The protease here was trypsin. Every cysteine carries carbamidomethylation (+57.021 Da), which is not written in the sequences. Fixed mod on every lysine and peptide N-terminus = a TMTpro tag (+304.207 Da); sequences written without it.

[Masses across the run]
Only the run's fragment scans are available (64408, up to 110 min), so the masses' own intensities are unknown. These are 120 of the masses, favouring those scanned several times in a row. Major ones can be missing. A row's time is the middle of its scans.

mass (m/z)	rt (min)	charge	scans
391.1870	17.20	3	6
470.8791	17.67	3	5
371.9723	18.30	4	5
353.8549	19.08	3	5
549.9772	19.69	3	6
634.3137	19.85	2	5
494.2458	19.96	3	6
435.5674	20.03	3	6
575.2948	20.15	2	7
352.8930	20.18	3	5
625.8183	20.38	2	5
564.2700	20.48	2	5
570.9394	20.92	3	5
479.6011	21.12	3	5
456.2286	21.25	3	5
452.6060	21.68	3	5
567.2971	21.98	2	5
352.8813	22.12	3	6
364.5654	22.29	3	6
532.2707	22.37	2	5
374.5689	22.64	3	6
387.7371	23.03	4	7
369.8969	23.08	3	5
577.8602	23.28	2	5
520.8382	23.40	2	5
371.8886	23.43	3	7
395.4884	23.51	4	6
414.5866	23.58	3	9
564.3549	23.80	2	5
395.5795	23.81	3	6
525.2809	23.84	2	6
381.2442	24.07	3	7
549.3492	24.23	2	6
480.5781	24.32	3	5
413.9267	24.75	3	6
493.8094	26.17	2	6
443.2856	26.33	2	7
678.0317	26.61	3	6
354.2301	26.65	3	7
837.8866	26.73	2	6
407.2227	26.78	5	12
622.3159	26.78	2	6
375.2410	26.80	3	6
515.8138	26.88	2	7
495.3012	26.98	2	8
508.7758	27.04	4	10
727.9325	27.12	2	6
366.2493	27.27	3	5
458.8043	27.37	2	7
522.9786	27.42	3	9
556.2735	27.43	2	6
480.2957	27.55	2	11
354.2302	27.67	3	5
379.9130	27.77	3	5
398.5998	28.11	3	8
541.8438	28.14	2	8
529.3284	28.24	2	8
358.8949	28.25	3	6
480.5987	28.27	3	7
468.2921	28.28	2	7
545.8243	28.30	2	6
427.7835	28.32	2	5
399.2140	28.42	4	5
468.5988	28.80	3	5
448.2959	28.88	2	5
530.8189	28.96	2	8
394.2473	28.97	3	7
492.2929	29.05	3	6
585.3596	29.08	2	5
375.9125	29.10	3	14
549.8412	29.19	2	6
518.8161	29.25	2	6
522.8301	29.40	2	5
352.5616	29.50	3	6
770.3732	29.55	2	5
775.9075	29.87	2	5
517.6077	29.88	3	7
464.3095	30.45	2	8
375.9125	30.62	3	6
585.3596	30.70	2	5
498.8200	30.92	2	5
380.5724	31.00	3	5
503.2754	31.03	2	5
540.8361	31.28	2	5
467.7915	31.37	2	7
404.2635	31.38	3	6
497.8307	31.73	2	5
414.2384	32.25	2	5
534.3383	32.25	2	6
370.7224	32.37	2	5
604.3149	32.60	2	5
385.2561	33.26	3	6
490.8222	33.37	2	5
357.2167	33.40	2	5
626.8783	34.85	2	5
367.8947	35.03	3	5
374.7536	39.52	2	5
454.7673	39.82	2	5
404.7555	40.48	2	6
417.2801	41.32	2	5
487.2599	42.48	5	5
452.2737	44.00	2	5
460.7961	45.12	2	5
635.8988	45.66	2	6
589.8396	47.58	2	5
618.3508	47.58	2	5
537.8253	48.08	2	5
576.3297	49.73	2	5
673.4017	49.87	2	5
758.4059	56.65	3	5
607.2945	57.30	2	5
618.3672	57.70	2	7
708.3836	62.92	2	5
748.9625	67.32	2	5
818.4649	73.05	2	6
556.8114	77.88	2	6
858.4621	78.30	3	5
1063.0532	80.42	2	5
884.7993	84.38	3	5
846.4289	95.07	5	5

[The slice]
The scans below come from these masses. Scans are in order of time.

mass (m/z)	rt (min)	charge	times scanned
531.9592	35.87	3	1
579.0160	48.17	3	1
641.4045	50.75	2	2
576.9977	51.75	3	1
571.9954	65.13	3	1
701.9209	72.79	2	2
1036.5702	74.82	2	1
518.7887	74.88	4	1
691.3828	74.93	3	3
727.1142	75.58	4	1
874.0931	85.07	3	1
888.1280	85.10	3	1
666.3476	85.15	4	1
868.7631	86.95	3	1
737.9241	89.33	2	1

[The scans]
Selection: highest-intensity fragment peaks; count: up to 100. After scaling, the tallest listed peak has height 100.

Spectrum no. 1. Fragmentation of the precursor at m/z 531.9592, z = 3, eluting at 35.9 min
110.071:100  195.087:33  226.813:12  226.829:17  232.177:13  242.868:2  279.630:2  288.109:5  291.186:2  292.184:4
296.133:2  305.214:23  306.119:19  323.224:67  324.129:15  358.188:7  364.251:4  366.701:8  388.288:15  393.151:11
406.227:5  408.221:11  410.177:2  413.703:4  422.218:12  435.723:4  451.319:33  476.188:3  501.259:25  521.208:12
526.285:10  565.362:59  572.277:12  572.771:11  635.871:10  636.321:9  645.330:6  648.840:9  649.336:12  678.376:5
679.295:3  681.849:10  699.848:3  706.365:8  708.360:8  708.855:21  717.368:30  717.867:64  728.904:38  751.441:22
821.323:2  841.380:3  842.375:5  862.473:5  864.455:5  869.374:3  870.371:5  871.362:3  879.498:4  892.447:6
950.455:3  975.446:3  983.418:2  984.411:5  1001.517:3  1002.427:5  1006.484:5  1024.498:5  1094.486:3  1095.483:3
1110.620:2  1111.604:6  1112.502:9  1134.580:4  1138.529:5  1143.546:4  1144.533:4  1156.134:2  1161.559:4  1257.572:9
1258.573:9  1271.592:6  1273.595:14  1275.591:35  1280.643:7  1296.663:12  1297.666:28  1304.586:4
Best match: HGESQWNK (95%)
Labelled peaks: H immonium at 110.07; cleaved tag at 305.21; b4^2 at 358.19; b5-17^2 at 413.70; b5^2 at 422.22; y1 at 451.32; p-17^3 at 526.29; y2 at 565.36; b7^2 at 572.28; y3 at 751.44; y4-17 at 862.47; y4 at 879.50; y7-18 at 1134.58; b7 at 1143.55

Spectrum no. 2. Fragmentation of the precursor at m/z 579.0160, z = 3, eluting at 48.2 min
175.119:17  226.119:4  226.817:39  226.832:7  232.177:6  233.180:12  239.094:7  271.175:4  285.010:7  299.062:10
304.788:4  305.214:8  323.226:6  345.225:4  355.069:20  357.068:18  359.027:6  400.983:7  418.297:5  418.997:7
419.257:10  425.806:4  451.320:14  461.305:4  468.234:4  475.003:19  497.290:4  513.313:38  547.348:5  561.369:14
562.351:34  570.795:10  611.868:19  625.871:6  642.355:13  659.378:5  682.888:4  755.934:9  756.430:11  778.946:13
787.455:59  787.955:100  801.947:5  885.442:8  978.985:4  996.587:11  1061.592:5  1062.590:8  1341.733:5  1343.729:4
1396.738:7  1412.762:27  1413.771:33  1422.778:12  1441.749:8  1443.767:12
Best match: LKNEQ(deam)PQIR (99%)
Labelled peaks: y1 at 175.12; y2-17 at 271.18; cleaved tag at 305.21; b1 at 418.30; b2^2 at 425.81; y4 at 513.31; b4^2 at 547.35; b5^2 at 611.87; y5 at 642.36; y8^2 at 659.38; y7 at 885.44

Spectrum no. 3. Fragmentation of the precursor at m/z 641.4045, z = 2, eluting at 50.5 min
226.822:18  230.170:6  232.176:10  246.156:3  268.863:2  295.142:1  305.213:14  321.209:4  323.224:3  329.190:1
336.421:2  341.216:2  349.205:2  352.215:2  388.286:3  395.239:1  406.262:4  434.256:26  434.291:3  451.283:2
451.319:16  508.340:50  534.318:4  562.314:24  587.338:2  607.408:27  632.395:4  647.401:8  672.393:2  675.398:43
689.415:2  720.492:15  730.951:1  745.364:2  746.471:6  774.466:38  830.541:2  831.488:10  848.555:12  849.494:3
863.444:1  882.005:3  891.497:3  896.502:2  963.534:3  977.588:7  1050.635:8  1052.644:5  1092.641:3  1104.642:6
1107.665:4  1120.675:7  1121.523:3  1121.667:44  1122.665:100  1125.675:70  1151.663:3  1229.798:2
Best match: ADALVGK (75%) or none of these (25%)
Labelled peaks: cleaved tag at 305.21; int(ALVG) at 341.22; y1-17 at 434.29; y1 at 451.32; y2 at 508.34; a3 at 534.32; b3 at 562.31; y3 at 607.41; p-18^2 at 632.40; a4 at 647.40; b4 at 675.40; y4 at 720.49; a5 at 746.47; b5 at 774.47; b6 at 831.49

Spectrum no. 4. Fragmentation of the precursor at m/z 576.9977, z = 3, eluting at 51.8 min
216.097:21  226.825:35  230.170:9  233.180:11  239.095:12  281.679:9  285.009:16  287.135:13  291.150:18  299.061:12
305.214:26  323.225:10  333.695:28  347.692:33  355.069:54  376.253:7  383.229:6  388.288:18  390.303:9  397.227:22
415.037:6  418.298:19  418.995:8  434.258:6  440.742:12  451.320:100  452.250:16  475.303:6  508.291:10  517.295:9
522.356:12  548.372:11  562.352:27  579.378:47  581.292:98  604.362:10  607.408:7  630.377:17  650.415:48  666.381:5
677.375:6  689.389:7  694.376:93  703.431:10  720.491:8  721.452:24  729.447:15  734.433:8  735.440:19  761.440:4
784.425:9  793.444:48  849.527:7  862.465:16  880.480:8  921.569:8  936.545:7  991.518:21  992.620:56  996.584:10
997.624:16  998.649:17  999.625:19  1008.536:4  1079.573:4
Best match: M(ox)ELVSQAAQK (99%)
Labelled peaks: int(SQ) at 216.10; y2-17^2 at 281.68; int(SQA) at 287.14; cleaved tag at 305.21; y1 at 451.32; b1 at 452.25; b2-64 at 517.30; y2-17 at 562.35; y2 at 579.38; b2 at 581.29; b3-64 at 630.38; y3 at 650.42; a3 at 666.38; b3 at 694.38; y4 at 721.45; b4-64 at 729.45; b4 at 793.44; b5-18 at 862.47; b5 at 880.48; y6 at 936.55; b6-17 at 991.52; b6 at 1008.54; b7 at 1079.57

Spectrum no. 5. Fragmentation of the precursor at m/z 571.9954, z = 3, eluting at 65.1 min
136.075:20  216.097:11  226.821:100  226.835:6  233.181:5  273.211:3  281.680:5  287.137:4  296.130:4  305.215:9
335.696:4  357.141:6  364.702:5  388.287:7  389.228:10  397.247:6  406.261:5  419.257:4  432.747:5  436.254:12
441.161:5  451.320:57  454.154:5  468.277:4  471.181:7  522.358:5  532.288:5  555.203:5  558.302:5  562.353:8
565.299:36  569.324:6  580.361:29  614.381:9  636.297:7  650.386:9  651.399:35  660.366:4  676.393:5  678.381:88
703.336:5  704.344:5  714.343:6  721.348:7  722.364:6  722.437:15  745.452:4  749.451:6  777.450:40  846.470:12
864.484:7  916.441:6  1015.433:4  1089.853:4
Best match: MELVSQAAQ(deam)K (99%)
Labelled peaks: int(SQ) at 216.10; int(SQA) at 287.14; cleaved tag at 305.22; b1 at 436.25; y1 at 451.32; y2-18 at 562.35; b2 at 565.30; y2 at 580.36; a3 at 650.39; y3 at 651.40; b3-18 at 660.37; b3 at 678.38; y4 at 722.44; a4 at 749.45; b4 at 777.45; b5-18 at 846.47; b5 at 864.48

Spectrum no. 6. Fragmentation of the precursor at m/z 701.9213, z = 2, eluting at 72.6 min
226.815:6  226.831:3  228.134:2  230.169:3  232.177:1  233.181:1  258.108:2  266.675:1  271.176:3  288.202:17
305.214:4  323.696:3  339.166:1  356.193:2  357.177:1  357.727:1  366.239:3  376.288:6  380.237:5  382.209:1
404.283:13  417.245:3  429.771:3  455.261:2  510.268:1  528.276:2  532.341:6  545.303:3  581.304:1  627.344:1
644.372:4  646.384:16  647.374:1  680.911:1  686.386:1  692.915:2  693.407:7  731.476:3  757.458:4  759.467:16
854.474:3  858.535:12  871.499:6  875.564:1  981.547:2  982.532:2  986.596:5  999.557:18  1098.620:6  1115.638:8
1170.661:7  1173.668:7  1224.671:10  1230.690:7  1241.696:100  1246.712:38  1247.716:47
Best match: VQNIVQELR (99%)
Labelled peaks: y2-17 at 271.18; y2 at 288.20; cleaved tag at 305.21; int(VQE-18) at 339.17; int(QNI) at 356.19; int(VQE) at 357.18; a1 at 376.29; b1 at 404.28; y3 at 417.25; int(QNIV) at 455.26; y4-17 at 528.28; b2 at 532.34; y4 at 545.30; y5-17 at 627.34; y5 at 644.37; b3 at 646.38; p-18^2 at 692.92; p-17^2 at 693.41; a4 at 731.48; y6 at 757.46; b4 at 759.47; y7-17 at 854.47; b5 at 858.54; y7 at 871.50; y8-18 at 981.55; y8-17 at 982.53; b6 at 986.60; y8 at 999.56; b7-17 at 1098.62; b7 at 1115.64

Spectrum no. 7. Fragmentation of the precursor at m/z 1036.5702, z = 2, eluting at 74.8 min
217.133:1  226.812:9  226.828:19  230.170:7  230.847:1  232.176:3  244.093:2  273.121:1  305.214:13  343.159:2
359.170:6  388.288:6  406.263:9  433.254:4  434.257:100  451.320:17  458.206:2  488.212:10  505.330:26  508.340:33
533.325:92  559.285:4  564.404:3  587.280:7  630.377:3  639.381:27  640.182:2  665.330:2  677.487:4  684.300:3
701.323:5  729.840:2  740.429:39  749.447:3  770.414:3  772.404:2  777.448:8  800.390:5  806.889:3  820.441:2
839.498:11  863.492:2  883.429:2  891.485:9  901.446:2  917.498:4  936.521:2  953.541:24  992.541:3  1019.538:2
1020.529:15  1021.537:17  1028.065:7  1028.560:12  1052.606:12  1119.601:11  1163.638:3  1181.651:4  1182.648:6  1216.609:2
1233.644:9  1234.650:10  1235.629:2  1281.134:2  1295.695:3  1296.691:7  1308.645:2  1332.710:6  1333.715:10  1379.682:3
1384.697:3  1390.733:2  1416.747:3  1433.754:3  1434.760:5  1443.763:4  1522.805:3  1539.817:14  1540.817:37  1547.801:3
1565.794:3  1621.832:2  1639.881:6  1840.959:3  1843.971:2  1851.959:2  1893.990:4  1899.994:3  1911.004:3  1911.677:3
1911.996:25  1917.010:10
Best match: EVPFNEVNVTMGK (99%)
Labelled peaks: int(NE) at 244.09; cleaved tag at 305.21; int(NEV) at 343.16; int(PFN) at 359.17; a1 at 406.26; b1 at 434.26; y1 at 451.32; int(PFNE) at 488.21; a2 at 505.33; y2 at 508.34; b2 at 533.33; int(PFNEV) at 587.28; b3 at 630.38; y3 at 639.38; int(PFNEVN) at 701.32; y4 at 740.43; a4 at 749.45; y11^2 at 770.41; b4 at 777.45; y5 at 839.50; a5 at 863.49; b5 at 891.49; y6-17 at 936.52; y6 at 953.54; a6 at 992.54; b6 at 1020.53; b6 isotope at 1021.54; p-17^2 at 1028.07; p-17^2 isotope at 1028.56; y7 at 1052.61; b7 at 1119.60; y8-18 at 1163.64; y8 at 1181.65; b8-17 at 1216.61; b8 at 1233.64; b8 isotope at 1234.65; y9 at 1295.70; b9 at 1332.71; b10 at 1433.75; b10 isotope at 1434.76; y11 at 1539.82; b12 at 1621.83

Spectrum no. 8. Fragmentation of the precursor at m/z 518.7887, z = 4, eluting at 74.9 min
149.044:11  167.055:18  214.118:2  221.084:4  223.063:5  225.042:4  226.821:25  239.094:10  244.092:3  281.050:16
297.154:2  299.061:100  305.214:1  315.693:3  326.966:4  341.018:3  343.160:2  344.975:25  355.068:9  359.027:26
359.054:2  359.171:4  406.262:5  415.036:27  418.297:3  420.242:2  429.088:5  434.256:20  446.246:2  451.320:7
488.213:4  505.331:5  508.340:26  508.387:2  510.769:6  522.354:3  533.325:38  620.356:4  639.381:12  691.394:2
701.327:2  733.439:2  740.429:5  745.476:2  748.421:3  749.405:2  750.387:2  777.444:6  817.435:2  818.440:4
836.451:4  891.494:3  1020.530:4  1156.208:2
Same neutral mass as scan 7, in a different charge state and at about the same time. The peaks in common include that scan's b2, b4, b5, b6, y1, y2, y3 and y4.
Best match: EVPFNEVNVTMGK (99%)
Labelled peaks: cleaved tag at 305.21; int(NEV) at 343.16; int(PFN) at 359.17; a1 at 406.26; b1 at 434.26; y1 at 451.32; int(PFNE) at 488.21; a2 at 505.33; y2 at 508.34; b2 at 533.33; y3 at 639.38; int(PFNEVN) at 701.33; y4 at 740.43; b4 at 777.44; b5 at 891.49; b6 at 1020.53

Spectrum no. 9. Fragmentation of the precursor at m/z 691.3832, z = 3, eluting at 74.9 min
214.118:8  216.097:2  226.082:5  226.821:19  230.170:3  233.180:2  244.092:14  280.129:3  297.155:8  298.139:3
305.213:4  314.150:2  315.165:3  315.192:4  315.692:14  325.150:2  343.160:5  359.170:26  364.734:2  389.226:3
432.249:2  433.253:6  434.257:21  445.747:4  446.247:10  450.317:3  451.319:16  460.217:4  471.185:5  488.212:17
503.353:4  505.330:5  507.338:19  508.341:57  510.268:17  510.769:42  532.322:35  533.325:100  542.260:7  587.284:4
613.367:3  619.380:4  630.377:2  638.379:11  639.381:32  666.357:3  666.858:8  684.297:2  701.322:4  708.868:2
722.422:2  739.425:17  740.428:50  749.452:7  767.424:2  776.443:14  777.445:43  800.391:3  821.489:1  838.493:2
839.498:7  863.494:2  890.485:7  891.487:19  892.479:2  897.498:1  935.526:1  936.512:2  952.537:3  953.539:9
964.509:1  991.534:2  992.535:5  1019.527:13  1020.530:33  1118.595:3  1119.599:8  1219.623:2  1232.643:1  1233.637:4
The same neutral mass as scan 7, at another charge and at about the same time. Shared peaks include scan 7's b7, b8, y1, y2, y3, y4, y5 and y6.
Best match: EVPFNEVNVTMGK (99%)
Labelled peaks: int(VN) at 214.12; int(NE-28) at 216.10; int(NE-18) at 226.08; int(NE) at 244.09; int(NVT-18) at 297.16; cleaved tag at 305.21; int(NVT) at 315.17; int(NEV-18) at 325.15; int(NEV) at 343.16; int(PFN) at 359.17; b1 at 434.26; y1 at 451.32; int(PFNE) at 488.21; a2 at 505.33; y2 at 508.34; b2 at 533.33; int(PFNEV) at 587.28; b3 at 630.38; y3 at 639.38; int(PFNEVN) at 701.32; y4-18 at 722.42; y4 at 740.43; a4 at 749.45; b4 at 777.45; y5-18 at 821.49; y5 at 839.50; a5 at 863.49; b5 at 891.49; y6-18 at 935.53; y6-17 at 936.51; y6 at 953.54; a6 at 992.54; b6 at 1020.53; b7 at 1119.60; b8 at 1233.64

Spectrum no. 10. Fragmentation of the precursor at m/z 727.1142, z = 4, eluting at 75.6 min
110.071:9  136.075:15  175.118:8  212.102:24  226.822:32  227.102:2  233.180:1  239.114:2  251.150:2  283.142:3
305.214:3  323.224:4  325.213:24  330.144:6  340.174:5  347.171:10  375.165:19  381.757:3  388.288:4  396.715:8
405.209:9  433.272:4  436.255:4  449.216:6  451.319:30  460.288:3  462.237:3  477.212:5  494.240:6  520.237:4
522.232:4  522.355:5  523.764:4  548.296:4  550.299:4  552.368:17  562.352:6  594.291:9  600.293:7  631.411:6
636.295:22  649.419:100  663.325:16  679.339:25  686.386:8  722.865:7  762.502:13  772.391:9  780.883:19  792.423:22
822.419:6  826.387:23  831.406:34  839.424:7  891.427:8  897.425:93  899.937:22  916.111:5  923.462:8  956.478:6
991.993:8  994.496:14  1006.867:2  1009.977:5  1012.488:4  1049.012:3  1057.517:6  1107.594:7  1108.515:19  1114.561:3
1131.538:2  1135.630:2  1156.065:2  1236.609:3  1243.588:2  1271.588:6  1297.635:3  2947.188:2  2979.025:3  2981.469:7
Best match: MNELMALHTGQSLEQIERDTER (99%)
Labelled peaks: H immonium at 110.07; y1 at 175.12; cleaved tag at 305.21; y3 at 405.21; b1 at 436.26; y4 at 520.24; y8^2 at 523.76; b2 at 550.30; y15^3 at 600.29; b3 at 679.34; p-17^4 at 722.87; y13^2 at 780.88; b4 at 792.42; y14^2 at 831.41; y15-17^2 at 891.43; y15^2 at 899.94; b5 at 923.46; y16^2 at 956.48; y17^2 at 991.99; b6 at 994.50; y18-17^2 at 1049.01; y18^2 at 1057.52; b7 at 1107.59
Probably co-isolated: QDDYAPNYFLPTK (3+, m/z 727.39): y1 at 451.32; b2 at 548.30; y2 at 552.37; y3 at 649.42; b3 at 663.33; y4 at 762.50; b4 at 826.39; b5 at 897.43; b7 at 1108.52; b8 at 1271.59

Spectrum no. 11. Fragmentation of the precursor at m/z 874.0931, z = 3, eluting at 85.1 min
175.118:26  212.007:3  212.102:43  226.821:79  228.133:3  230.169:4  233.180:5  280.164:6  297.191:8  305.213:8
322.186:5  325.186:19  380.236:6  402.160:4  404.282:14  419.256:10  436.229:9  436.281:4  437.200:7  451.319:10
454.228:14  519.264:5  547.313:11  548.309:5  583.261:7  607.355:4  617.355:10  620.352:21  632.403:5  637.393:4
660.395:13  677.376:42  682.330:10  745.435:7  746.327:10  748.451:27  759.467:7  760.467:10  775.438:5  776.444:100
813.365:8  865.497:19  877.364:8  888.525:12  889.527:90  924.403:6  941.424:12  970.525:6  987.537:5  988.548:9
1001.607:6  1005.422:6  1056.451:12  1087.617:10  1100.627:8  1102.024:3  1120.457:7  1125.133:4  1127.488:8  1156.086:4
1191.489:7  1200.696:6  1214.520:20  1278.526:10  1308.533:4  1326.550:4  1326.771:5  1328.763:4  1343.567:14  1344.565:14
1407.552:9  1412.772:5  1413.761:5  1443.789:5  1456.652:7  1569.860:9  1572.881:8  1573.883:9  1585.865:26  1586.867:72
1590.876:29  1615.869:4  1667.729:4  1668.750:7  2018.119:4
Best match: VTDGVLPNIESADQMYM(ox)NFR (99%)
Labelled peaks: y1 at 175.12; cleaved tag at 305.21; y2 at 322.19; int(LPN) at 325.19; int(SADQ) at 402.16; b1 at 404.28; y3 at 436.23; int(PNIE) at 454.23; y4-64 at 519.26; y4 at 583.26; b3 at 620.35; b4 at 677.38; y5-64 at 682.33; y5 at 746.33; a5 at 748.45; b5 at 776.44; y6-64 at 813.37; y6 at 877.36; b6 at 889.53; y7-64 at 941.42; y7 at 1005.42; y8-64 at 1056.45; b8 at 1100.63; y8 at 1120.46; y9-64 at 1127.49; y9 at 1191.49; y10-64 at 1214.52; y10 at 1278.53; y11-64 at 1343.57; y11-64 isotope at 1344.57; y11 at 1407.55; y12-64 at 1456.65
Probably co-isolated: NQIVQLETILDR (2+, m/z 873.51): b2 at 547.31; y5 at 617.36; b3 at 660.40; b4 at 759.47; y8 at 987.54

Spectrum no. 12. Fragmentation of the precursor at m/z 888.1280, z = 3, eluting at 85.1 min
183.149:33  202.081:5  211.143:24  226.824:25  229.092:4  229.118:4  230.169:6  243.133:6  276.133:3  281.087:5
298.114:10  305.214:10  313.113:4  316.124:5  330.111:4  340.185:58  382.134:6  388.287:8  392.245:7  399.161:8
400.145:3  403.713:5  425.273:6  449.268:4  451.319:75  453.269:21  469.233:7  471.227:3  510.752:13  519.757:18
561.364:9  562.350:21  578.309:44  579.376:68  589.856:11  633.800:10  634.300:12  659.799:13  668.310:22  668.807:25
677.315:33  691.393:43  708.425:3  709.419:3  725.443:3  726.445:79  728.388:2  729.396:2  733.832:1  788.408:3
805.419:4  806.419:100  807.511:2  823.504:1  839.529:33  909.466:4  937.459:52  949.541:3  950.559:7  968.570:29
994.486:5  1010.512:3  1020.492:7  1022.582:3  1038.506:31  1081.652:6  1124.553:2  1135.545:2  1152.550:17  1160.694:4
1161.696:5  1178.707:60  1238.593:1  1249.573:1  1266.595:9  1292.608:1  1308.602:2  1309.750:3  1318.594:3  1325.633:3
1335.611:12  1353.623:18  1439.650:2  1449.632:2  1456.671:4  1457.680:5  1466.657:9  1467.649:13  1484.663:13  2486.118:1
Best match: SGEIDMTNNSMPIELFQK (99%)
Labelled peaks: int(PI-28) at 183.15; int(NS) at 202.08; int(PI) at 211.14; int(NN) at 229.09; int(ID) at 229.12; int(EI) at 243.13; int(FQ) at 276.13; int(NNS-18) at 298.11; cleaved tag at 305.21; int(NNS) at 316.12; int(PIE) at 340.19; b1 at 392.25; b2 at 449.27; y1 at 451.32; int(PIEL) at 453.27; int(MPIE) at 471.23; y2-18 at 561.36; y2-17 at 562.35; b3 at 578.31; y2 at 579.38; y7^2 at 589.86; b4 at 691.39; y3-17 at 709.42; y3 at 726.45; b5-18 at 788.41; b5 at 806.42; y4 at 839.53; a6 at 909.47; b6 at 937.46; y5-18 at 950.56; y5 at 968.57; a7 at 1010.51; b7-18 at 1020.49; b7 at 1038.51; y6 at 1081.65; a8 at 1124.55; b8 at 1152.55; y7-18 at 1160.69; y7-18 isotope at 1161.70; y7 at 1178.71; a9 at 1238.59; b9-17 at 1249.57; b9 at 1266.60; y8 at 1309.75; a10 at 1325.63; b10-18 at 1335.61; b10 at 1353.62; a11 at 1456.67; a11 isotope at 1457.68; b11-18 at 1466.66; b11-17 at 1467.65; b11 at 1484.66

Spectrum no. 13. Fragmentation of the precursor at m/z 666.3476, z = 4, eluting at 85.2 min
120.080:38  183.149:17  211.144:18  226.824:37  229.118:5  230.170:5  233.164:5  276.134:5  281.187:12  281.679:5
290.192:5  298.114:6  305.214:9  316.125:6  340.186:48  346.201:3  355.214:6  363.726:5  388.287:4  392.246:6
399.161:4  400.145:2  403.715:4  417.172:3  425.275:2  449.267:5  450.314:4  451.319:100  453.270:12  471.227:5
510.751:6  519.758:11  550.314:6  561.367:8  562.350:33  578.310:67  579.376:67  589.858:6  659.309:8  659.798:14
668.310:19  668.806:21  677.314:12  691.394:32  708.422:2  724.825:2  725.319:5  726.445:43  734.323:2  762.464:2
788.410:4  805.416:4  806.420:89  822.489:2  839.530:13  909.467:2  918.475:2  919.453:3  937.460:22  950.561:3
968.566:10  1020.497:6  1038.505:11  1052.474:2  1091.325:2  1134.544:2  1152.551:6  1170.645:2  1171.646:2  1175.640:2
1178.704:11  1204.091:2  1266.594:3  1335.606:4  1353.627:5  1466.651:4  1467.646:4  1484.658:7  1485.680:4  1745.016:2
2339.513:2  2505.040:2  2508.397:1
The same neutral mass as scan 12, at another charge and at about the same time. Recurring here: that scan's b11, y1, y2, y3, y4, y5, y7 and y7^2.
Best match: SGEIDMTNNSMPIELFQK (99%)
Labelled peaks: F immonium at 120.08; int(PI-28) at 183.15; int(PI) at 211.14; int(ID) at 229.12; int(FQ) at 276.13; y2-17^2 at 281.68; y2^2 at 290.19; int(NNS-18) at 298.11; cleaved tag at 305.21; int(NNS) at 316.13; int(PIE) at 340.19; y3-17^2 at 355.21; y3^2 at 363.73; b1 at 392.25; int(TNNS) at 417.17; b2 at 449.27; y1 at 451.32; int(PIEL) at 453.27; int(MPIE) at 471.23; a3 at 550.31; y2-18 at 561.37; y2-17 at 562.35; b3 at 578.31; y2 at 579.38; y7^2 at 589.86; b4 at 691.39; y3 at 726.45; b5-18 at 788.41; b5 at 806.42; y4 at 839.53; a6 at 909.47; b6-18 at 919.45; b6 at 937.46; y5-18 at 950.56; y5 at 968.57; b7-18 at 1020.50; b7 at 1038.51; b8-18 at 1134.54; b8 at 1152.55; y7 at 1178.70; b9 at 1266.59; b10-18 at 1335.61; b10 at 1353.63; b11-18 at 1466.65; b11-17 at 1467.65; b11 at 1484.66

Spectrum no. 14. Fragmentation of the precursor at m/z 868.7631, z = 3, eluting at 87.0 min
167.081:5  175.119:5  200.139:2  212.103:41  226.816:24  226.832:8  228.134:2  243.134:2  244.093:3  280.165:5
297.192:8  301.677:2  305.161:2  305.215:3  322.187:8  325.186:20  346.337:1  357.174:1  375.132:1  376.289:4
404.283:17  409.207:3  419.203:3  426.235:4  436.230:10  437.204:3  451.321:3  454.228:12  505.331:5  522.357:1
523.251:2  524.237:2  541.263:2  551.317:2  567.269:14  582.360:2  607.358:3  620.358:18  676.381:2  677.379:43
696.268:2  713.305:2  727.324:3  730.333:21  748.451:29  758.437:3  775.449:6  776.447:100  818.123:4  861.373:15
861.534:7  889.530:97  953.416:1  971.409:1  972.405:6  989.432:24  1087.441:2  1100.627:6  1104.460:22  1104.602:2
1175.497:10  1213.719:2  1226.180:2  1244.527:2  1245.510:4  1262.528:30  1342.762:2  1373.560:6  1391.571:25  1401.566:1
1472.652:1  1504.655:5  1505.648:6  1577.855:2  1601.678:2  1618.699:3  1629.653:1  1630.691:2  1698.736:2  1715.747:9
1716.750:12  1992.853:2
Against scan 11, this peptide measures about 15.99 Da lighter. Recurring here: that scan's b3, b4, b5, b6, b8, y1, y2 and y3. Shifted by that mass: that scan's y4 to 567.27, y5 to 730.33, y6 to 861.37, y7 to 989.43, y8 to 1104.46.
Best match: VTDGVLPNIESADQMYMNFR (99%)
Labelled peaks: y1 at 175.12; int(NI-28) at 200.14; int(PN) at 212.10; int(NI) at 228.13; int(IE) at 243.13; int(DQ) at 244.09; y2-17 at 305.16; cleaved tag at 305.22; y2 at 322.19; int(LPN) at 325.19; int(NIE) at 357.17; int(DQM) at 375.13; a1 at 376.29; b1 at 404.28; y3-17 at 419.20; y3 at 436.23; int(PNIE) at 454.23; b2 at 505.33; int(PNIES) at 541.26; y4 at 567.27; b3 at 620.36; b4 at 677.38; y5-17 at 713.31; y5 at 730.33; a5 at 748.45; b5-18 at 758.44; b5 at 776.45; y6 at 861.37; a6 at 861.53; b6 at 889.53; y7-17 at 972.41; y7 at 989.43; y8-17 at 1087.44; b8 at 1100.63; y8 at 1104.46; y9 at 1175.50; b9 at 1213.72; y10-18 at 1244.53; y10-17 at 1245.51; y10 at 1262.53; b10 at 1342.76; y11-18 at 1373.56; y11 at 1391.57; y12 at 1504.66; y12 isotope at 1505.65; y13-17 at 1601.68; y13 at 1618.70; y14-17 at 1698.74; y14 at 1715.75; y14 isotope at 1716.75

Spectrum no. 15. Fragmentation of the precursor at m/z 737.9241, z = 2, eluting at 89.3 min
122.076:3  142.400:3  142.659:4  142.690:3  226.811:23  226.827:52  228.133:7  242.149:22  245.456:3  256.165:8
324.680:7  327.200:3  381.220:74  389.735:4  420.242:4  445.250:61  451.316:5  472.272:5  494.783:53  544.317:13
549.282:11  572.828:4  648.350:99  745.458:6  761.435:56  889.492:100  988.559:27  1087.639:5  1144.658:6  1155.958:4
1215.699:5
Best match: DEVLQVVGAIAG (99%)
Labelled peaks: int(QV) at 228.13; y3-18 at 242.15; int(VVG) at 256.17; int(QVV) at 327.20; b1 at 420.24; b2 at 549.28; b3 at 648.35; b4 at 761.44; b5 at 889.49; b6 at 988.56; b7 at 1087.64; b8 at 1144.66; b9 at 1215.70

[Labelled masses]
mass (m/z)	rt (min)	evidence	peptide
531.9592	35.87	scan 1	HGESQWNK
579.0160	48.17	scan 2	LKNEQ(deam)PQIR
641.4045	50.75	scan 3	ADALVGK (uncertain)
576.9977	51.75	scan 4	M(ox)ELVSQAAQK
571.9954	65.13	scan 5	MELVSQAAQ(deam)K
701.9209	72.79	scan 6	VQNIVQELR
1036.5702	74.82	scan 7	EVPFNEVNVTMGK
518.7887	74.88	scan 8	EVPFNEVNVTMGK
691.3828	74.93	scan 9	EVPFNEVNVTMGK
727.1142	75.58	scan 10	MNELMALHTGQSLEQIERDTER
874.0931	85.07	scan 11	VTDGVLPNIESADQMYM(ox)NFR
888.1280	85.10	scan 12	SGEIDMTNNSMPIELFQK
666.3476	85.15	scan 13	SGEIDMTNNSMPIELFQK
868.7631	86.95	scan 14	VTDGVLPNIESADQMYMNFR
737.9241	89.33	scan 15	DEVLQVVGAIAG